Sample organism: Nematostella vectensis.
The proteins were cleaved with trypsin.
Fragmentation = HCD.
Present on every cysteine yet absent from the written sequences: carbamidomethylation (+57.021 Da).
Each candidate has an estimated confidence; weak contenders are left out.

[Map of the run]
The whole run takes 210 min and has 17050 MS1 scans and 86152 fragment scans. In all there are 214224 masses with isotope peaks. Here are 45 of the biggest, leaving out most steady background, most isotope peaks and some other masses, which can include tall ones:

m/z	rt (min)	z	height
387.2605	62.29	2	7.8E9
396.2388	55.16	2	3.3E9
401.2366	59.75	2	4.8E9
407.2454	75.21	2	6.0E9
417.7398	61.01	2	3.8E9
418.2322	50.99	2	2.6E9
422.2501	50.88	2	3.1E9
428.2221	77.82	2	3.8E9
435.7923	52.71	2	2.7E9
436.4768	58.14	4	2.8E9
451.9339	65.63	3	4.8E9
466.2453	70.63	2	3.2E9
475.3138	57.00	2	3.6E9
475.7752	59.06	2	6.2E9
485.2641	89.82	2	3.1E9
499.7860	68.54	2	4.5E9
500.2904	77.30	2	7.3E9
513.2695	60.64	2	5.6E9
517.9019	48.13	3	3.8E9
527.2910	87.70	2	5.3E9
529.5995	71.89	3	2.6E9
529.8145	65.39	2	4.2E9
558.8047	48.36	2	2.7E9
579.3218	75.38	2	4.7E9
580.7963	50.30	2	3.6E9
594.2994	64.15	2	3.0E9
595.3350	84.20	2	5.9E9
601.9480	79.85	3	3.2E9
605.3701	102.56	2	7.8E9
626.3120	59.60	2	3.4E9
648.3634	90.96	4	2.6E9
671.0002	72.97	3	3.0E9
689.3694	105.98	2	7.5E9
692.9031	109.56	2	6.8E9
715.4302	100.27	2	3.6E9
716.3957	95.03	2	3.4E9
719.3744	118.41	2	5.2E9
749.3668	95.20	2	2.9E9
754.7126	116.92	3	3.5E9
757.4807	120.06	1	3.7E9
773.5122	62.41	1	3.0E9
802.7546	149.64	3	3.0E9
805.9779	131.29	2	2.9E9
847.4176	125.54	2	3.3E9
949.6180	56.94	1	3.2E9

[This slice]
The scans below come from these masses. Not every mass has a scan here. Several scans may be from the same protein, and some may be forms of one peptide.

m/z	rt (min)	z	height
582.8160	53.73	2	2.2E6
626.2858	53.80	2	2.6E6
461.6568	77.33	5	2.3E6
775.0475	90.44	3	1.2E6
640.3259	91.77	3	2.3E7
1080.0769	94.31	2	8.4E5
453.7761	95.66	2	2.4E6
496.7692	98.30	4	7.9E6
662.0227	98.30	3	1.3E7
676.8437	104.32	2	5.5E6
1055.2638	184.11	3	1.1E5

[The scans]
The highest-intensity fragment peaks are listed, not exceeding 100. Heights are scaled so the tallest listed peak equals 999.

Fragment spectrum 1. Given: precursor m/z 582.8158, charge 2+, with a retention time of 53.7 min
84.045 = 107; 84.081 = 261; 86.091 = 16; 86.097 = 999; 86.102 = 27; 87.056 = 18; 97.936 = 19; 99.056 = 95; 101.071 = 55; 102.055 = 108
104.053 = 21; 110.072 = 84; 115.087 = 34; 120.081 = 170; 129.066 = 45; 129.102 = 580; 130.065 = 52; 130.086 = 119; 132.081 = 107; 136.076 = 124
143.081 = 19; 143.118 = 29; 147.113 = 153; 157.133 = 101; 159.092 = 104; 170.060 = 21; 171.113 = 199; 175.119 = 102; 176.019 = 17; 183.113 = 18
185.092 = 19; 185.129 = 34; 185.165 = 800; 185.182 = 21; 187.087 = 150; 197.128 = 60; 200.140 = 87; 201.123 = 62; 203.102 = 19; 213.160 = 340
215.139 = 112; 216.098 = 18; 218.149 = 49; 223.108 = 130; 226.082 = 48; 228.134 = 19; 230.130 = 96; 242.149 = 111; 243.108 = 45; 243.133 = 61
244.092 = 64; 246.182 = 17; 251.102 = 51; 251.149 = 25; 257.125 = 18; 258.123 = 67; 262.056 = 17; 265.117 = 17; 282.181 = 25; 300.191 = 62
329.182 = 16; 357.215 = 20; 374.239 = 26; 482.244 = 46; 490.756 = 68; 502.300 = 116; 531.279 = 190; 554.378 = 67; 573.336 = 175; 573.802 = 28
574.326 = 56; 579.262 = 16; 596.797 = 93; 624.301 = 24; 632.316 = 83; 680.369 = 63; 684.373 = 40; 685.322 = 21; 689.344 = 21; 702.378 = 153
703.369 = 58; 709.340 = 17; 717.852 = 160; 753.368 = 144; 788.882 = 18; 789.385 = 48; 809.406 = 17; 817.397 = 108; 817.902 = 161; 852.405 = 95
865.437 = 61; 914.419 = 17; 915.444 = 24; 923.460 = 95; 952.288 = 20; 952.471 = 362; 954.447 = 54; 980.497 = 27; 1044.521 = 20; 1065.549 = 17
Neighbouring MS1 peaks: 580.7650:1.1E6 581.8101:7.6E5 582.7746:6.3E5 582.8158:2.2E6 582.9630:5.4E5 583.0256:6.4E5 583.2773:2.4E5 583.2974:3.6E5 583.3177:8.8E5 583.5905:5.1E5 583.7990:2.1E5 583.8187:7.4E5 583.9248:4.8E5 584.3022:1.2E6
Assignment: VLSYEAGAQVK - confident
Interpreted peaks:
84.045 → immonium E-H2O
84.081 → immonium K-NH3
86.097 → immonium L/I
101.071 → immonium Q
102.055 → immonium E
129.102 → y1-H2O
130.086 → y1-NH3
136.076 → immonium Y
147.113 → y1
185.165 → a2
213.160 → b2
246.182 → y2
257.125 → GAQ internal
282.181 → b3-H2O
300.191 → b3
357.215 → y3-NH3
374.239 → y3
502.300 → y5
573.336 → y6
684.373 → y7-H2O
702.378 → y7
865.437 → y8
952.471 → y9
1065.549 → y10

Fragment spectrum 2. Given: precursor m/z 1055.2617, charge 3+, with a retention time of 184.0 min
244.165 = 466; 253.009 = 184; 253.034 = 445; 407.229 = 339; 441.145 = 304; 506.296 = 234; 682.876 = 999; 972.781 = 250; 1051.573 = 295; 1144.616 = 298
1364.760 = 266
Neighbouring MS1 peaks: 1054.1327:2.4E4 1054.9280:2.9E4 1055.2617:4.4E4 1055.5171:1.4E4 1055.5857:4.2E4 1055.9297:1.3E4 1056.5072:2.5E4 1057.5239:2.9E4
Assignment: IILAEGFLTADIVLSTLQNVFEGLVVYPK selected as M+1 - tentative
Interpreted peaks:
244.165 → y2
407.229 → y3
506.296 → y4
1051.573 → y9
1144.616 → b11

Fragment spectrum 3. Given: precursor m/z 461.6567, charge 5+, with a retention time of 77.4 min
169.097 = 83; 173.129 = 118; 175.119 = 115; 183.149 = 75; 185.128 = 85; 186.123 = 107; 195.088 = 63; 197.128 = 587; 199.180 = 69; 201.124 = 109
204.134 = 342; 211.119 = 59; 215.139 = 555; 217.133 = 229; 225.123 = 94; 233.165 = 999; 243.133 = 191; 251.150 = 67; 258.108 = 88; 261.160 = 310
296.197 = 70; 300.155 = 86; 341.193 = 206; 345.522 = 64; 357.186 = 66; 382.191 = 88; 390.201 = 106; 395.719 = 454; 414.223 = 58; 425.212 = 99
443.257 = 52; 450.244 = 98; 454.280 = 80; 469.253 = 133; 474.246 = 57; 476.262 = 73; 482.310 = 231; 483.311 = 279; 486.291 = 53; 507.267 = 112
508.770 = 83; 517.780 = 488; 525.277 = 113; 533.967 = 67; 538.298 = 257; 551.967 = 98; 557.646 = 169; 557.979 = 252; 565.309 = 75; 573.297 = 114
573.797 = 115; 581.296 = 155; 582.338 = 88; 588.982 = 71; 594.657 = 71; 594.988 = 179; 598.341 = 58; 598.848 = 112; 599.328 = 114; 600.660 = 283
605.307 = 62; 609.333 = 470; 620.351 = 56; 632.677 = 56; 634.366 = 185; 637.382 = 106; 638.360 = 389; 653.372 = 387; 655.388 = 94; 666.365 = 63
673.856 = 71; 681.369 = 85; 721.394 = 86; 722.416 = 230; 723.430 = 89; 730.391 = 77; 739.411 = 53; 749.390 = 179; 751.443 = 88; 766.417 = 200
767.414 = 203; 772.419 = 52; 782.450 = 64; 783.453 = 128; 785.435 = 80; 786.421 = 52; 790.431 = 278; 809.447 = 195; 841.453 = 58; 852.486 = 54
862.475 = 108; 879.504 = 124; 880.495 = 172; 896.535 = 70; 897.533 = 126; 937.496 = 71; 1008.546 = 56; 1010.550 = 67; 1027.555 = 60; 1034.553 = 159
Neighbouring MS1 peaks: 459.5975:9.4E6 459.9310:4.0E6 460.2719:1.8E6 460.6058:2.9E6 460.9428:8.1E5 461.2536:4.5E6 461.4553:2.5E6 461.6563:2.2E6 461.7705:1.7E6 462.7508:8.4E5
Assignment: FLEIEARPALQPFHAQLHGK selected as M+2 - confident
Interpreted peaks:
186.123 → y2-H2O
204.134 → y2
233.165 → a2
261.160 → b2
341.193 → y3
345.522 → y9+++
357.186 → EAR internal
390.201 → b3
395.719 → y7++
450.244 → HAQL internal
454.280 → y4
469.253 → y8++
517.780 → y9++
533.967 → y14+++
557.646 → y15+++
557.979 → y15+++ M+1
565.309 → y5-NH3
573.297 → y10-NH3++
573.797 → y10-NH3++ M+1
582.338 → y5
600.660 → y16+++
653.372 → y6
681.369 → y18+++
790.431 → y7
841.453 → b7-H2O
937.496 → y8
1027.555 → b9
1034.553 → y9

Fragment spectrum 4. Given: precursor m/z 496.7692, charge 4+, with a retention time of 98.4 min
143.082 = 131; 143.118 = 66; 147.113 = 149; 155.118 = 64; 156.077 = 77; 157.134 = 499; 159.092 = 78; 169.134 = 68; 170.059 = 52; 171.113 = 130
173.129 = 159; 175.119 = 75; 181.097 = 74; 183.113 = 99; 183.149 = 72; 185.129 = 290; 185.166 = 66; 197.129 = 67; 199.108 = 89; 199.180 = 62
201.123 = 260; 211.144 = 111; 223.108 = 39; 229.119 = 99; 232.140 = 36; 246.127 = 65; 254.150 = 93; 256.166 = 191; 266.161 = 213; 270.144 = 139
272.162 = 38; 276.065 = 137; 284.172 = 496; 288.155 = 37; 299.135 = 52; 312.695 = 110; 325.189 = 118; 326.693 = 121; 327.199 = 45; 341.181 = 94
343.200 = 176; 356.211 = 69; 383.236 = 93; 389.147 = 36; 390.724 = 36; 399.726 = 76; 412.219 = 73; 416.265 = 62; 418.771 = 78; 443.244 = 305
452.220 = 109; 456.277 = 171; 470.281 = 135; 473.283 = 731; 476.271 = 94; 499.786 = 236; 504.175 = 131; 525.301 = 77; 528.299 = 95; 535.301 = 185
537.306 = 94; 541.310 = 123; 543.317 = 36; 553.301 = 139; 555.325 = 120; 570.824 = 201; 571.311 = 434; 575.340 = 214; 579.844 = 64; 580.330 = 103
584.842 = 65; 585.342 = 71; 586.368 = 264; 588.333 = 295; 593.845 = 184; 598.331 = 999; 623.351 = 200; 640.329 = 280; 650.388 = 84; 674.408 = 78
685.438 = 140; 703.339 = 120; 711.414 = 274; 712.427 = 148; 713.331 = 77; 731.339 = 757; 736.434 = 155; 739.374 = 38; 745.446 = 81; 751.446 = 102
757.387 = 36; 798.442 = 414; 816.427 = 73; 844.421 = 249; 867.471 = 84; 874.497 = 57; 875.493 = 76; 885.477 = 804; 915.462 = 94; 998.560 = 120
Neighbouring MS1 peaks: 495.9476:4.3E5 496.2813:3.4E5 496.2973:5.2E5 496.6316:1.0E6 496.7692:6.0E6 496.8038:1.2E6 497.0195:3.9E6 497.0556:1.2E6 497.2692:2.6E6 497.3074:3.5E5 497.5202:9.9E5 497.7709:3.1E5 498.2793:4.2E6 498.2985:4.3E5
Assignment: KVDLDCLAALSSLGASVHK - confident
Interpreted peaks:
143.082 → AA internal
143.118 → LG-CO internal
147.113 → y1
157.134 → LA-CO internal
171.113 → LG internal
173.129 → LS-CO internal
183.113 → LS-H2O internal
185.129 → LA internal
201.123 → LS internal
211.144 → b2-NH3
229.119 → DL internal
254.150 → ALS-H2O internal
256.166 → LAA internal
266.161 → y2-H2O
270.144 → LSS-H2O internal
272.162 → ALS internal
276.065 → DC internal
284.172 → y2
288.155 → LSS internal
325.189 → b3-H2O
343.200 → b3
356.211 → y7++
383.236 → y3
389.147 → LDC internal
390.724 → y8-H2O++
399.726 → y8++
443.244 → y9++
456.277 → b4
499.786 → y10++
504.175 → DLDC internal
535.301 → y11++
541.310 → y5
543.317 → a5
553.301 → b5-H2O
570.824 → y12++
571.311 → b5
598.331 → y6
703.339 → a6
711.414 → y7
713.331 → b6-H2O
731.339 → b6
798.442 → y8
816.427 → a7
844.421 → b7
867.471 → y9-H2O
885.477 → y9
915.462 → b8
998.560 → y10

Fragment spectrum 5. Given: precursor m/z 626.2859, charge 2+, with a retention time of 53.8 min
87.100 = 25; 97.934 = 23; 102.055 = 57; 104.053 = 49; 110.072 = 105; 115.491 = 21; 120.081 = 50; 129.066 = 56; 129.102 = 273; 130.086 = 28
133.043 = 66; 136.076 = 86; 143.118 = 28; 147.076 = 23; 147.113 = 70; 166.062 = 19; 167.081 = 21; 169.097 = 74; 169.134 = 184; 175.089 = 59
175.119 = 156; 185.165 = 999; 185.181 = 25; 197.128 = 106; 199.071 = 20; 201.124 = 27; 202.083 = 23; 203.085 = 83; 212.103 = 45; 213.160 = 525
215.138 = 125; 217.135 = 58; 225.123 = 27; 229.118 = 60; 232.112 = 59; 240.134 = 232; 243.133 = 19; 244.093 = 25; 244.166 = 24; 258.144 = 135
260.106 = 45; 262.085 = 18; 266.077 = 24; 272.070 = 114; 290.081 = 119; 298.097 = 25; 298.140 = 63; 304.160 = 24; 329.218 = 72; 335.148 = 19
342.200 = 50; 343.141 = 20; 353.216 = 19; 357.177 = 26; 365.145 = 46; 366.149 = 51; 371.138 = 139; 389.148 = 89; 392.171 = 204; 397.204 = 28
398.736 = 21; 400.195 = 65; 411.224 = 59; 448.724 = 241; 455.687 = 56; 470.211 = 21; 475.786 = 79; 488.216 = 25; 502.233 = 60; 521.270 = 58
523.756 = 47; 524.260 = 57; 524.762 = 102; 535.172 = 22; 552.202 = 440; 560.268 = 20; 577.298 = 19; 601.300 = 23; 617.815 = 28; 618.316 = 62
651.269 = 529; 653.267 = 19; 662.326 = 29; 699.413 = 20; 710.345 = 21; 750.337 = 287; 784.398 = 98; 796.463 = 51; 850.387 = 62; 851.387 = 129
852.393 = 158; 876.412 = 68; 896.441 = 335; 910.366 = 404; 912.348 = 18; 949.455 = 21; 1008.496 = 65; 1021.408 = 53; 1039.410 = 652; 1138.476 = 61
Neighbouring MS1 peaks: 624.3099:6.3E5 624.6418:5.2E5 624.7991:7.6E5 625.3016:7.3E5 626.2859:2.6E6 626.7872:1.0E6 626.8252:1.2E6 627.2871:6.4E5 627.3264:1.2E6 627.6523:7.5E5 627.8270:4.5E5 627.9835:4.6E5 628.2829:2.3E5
Assignment: IVECVVCGCR - confident
Interpreted peaks:
102.055 → immonium E
133.043 → immonium C(cam)
175.119 → y1
185.165 → a2
201.124 → VE-CO internal
213.160 → b2
229.118 → VE internal
232.112 → CV-CO internal
260.106 → CV internal
262.085 → EC-CO internal
272.070 → EC-H2O internal
290.081 → EC internal
335.148 → y2
342.200 → b3
371.138 → VEC-H2O internal
389.148 → VEC internal
392.171 → y3
455.687 → y7++
488.216 → VECV internal
502.233 → b4
535.172 → y4-NH3
552.202 → y4
601.300 → b5
651.269 → y5
750.337 → y6
910.366 → y7
1021.408 → y8-H2O
1039.410 → y8
1138.476 → y9

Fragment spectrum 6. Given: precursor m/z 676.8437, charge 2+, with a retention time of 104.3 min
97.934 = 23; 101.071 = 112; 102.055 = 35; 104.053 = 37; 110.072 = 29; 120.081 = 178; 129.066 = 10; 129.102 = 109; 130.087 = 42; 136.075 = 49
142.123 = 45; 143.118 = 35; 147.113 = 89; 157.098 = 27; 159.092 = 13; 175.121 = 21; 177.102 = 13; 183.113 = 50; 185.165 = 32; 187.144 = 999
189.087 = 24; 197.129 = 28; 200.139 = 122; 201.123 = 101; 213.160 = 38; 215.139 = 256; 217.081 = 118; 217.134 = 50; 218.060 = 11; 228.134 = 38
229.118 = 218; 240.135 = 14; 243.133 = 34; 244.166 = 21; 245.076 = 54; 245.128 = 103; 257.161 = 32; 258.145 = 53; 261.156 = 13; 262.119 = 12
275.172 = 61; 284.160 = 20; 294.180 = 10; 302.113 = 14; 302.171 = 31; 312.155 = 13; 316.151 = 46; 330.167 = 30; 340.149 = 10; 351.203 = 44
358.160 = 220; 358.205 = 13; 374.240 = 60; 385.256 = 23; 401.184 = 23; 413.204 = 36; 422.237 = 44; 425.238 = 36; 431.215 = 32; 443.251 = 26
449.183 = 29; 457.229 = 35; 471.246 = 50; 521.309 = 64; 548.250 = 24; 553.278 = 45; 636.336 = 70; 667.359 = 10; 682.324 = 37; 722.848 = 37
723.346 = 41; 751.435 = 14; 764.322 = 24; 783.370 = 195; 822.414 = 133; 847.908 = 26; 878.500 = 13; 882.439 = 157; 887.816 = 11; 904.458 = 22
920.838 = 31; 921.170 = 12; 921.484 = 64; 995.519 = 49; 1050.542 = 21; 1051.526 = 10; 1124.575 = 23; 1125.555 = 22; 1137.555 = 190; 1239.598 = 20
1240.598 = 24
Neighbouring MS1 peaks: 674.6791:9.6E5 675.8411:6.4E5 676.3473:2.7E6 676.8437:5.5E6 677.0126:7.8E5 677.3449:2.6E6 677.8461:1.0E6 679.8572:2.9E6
Assignment: LDELVTEMAGFK - confident
Interpreted peaks:
102.055 → immonium E
104.053 → immonium M
120.081 → immonium F
129.102 → y1-H2O
130.087 → y1-NH3
147.113 → y1
201.123 → a2
229.118 → b2
294.180 → y2
330.167 → a3
340.149 → b3-H2O
351.203 → y3
358.160 → b3
422.237 → y4
443.251 → a4
457.229 → DELV internal
471.246 → b4
553.278 → y5
682.324 → y6
783.370 → y7
882.439 → y8
995.519 → y9
1124.575 → y10
1239.598 → y11
1240.598 → y11 M+1

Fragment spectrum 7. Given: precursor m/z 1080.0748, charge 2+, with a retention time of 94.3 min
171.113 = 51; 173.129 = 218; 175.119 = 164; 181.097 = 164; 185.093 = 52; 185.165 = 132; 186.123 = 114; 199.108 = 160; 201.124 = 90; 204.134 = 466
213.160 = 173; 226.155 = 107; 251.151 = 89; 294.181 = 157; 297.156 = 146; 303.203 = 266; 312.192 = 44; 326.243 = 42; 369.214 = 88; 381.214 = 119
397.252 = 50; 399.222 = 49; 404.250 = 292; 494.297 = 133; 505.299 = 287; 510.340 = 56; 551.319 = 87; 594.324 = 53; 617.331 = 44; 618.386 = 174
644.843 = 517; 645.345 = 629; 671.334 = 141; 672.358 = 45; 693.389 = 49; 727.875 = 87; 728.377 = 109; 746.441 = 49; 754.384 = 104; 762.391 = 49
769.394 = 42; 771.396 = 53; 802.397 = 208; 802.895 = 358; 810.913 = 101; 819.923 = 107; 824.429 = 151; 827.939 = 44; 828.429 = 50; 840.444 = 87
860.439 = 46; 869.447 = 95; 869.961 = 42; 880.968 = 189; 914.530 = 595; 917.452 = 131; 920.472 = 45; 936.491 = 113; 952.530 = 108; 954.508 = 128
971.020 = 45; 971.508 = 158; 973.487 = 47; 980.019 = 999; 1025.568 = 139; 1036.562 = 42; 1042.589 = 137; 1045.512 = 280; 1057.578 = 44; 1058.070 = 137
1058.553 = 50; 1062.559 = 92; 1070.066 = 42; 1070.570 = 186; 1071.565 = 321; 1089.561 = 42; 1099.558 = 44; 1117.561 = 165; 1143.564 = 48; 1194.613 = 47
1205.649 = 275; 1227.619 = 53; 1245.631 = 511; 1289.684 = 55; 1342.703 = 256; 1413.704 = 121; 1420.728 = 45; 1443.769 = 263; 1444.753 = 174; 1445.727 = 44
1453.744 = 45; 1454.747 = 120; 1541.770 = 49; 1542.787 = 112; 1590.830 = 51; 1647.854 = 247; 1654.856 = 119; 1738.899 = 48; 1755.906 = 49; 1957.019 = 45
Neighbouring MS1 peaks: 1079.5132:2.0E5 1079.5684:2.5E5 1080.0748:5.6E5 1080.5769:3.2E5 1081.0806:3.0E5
Assignment: SLPTLGFTHYQPAQLTTVGK - confident
Interpreted peaks:
171.113 → LG internal
173.129 → a2
181.097 → PT-H2O internal
186.123 → y2-H2O
199.108 → PT internal
201.124 → b2
204.134 → y2
294.181 → LPT-H2O internal
297.156 → QPA internal
303.203 → y3
312.192 → LPT internal
369.214 → PTLG internal
381.214 → b4-H2O
399.222 → b4
404.250 → y4
494.297 → b5-H2O
505.299 → y5
551.319 → b6-H2O
594.324 → y11-H2O++
617.331 → PTLGFT internal
618.386 → y6
746.441 → y7
762.391 → b14-H2O++
771.396 → b14++
824.429 → y15++
827.939 → b15++
869.447 → b16-H2O++
880.968 → y16++
914.530 → y9
920.472 → b17-NH3++
936.491 → b9-H2O
954.508 → b9
971.020 → y18-H2O++
971.508 → y18-NH3++
980.019 → y18++
1025.568 → y10-NH3
1036.562 → y19++
1042.589 → y10
1071.565 → precursor-NH3++
1099.558 → b10-H2O
1117.561 → b10
1205.649 → y11
1227.619 → b11-H2O
1245.631 → b11
1413.704 → b13
1443.769 → y13
1541.770 → b14
1590.830 → y14
1647.854 → y15
1654.856 → b15
1738.899 → b16-NH3
1755.906 → b16

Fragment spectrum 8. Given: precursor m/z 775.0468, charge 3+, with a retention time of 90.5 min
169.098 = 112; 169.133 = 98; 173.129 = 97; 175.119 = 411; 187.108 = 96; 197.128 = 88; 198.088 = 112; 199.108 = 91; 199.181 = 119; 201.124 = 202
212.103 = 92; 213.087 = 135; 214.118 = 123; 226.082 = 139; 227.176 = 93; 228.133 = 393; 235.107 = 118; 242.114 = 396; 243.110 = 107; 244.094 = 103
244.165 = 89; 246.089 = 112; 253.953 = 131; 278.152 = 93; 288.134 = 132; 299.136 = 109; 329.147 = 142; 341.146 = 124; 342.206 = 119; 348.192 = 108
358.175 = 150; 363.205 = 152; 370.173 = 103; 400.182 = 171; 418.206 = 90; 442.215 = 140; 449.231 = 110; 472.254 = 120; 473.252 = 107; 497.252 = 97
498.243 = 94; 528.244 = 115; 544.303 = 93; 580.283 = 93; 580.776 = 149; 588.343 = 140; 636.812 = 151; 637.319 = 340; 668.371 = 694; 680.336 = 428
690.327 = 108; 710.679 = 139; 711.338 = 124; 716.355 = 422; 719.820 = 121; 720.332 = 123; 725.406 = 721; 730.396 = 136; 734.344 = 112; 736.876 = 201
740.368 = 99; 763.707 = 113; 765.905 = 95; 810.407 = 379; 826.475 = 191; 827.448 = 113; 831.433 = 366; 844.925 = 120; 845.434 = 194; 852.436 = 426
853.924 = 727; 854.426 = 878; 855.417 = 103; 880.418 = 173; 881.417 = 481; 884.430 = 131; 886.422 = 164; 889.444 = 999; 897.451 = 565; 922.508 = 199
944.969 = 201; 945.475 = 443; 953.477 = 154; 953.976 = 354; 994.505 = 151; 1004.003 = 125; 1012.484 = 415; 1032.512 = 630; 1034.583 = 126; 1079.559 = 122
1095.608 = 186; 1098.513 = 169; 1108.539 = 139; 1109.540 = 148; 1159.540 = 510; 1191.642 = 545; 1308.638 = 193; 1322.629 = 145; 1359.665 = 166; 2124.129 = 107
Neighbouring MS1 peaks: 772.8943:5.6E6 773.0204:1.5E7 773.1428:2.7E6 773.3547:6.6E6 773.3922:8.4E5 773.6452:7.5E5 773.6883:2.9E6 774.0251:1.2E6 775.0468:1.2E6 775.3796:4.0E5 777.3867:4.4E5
Assignment: GTTGTQASFLSLFDGDHGKVER - confident
Interpreted peaks:
175.119 → y1
242.114 → b3-H2O
299.136 → b4-H2O
348.192 → SFL internal
363.205 → y6++
400.182 → b5-H2O
449.231 → y8++
528.244 → b6-H2O
580.283 → y10++
588.343 → y5
636.812 → y11++
680.336 → y12++
725.406 → y6
736.876 → y13++
810.407 → y14++
844.925 → y15-H2O++
845.434 → y15-H2O++ M+1
853.924 → y15++
854.426 → y15++ M+1
880.418 → y8-NH3
889.444 → y16++
897.451 → y8
944.969 → y17-NH3++
945.475 → y17-NH3++ M+1
953.477 → y17++
1004.003 → y18++
1012.484 → y9
1032.512 → y19++
1159.540 → y10
1359.665 → y12

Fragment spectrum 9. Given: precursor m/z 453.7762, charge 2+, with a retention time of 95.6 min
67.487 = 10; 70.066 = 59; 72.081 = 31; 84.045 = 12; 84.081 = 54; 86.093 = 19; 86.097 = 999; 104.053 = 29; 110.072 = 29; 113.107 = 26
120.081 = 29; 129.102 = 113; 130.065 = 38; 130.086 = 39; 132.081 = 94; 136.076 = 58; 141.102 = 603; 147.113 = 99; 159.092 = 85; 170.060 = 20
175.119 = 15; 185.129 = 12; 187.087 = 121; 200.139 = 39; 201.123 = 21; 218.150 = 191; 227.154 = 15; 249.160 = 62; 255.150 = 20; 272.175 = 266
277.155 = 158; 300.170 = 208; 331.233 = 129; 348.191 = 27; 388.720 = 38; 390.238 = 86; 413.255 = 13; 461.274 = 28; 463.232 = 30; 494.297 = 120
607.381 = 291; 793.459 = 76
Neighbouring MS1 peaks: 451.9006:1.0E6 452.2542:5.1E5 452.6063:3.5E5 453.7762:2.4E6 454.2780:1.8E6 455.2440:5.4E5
Assignment: LWLYLAK - confident
Interpreted peaks:
84.081 → immonium K-NH3
86.097 → immonium L/I
129.102 → y1-H2O
130.086 → y1-NH3
136.076 → immonium Y
147.113 → y1
159.092 → immonium W
185.129 → LA internal
200.139 → y2-H2O
201.123 → y2-NH3
218.150 → y2
249.160 → LY-CO internal
272.175 → a2
277.155 → LY internal
300.170 → b2
331.233 → y3
348.191 → YLA internal
388.720 → y6-NH3++
390.238 → LYL internal
413.255 → b3
461.274 → LYLA internal
463.232 → WLY internal
494.297 → y4
607.381 → y5
793.459 → y6

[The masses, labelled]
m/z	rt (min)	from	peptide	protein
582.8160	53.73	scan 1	VLSYEAGAQVK	Adenylosuccinate lyase (A7RUF4)
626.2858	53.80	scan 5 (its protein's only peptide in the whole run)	IVECVVCGCR	Protein BUD31 homolog (A7SH57) (rests on one peptide)
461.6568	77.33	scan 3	FLEIEARPALQPFHAQLHGK selected as M+2	Adenylosuccinate lyase (A7RUF4)
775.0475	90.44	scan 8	GTTGTQASFLSLFDGDHGKVER	Adenylosuccinate lyase (A7RUF4)
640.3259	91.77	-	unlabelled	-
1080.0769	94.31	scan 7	SLPTLGFTHYQPAQLTTVGK	Adenylosuccinate lyase (A7RUF4)
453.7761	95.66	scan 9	LWLYLAK	Adenylosuccinate lyase (A7RUF4)
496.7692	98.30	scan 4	KVDLDCLAALSSLGASVHK	Adenylosuccinate lyase (A7RUF4)
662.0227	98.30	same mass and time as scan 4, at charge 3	KVDLDCLAALSSLGASVHK	Adenylosuccinate lyase (A7RUF4)
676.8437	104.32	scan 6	LDELVTEMAGFK	Adenylosuccinate lyase (A7RUF4)
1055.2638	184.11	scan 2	IILAEGFLTADIVLSTLQNVFEGLVVYPK selected as M+1 (uncertain)	Adenylosuccinate lyase (A7RUF4), if the peptide is right

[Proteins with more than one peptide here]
- Scans 1, 3, 4, 6, 7, 8 and 9: 7 peptides of Adenylosuccinate lyase (NEMVEDRAFT_v1g182082, A7RUF4). These scans cover residues 41-47, 150-169, 199-232, 245-263, 404-414 and 459-478 of its 483 residues. Scan 2 may belong here too.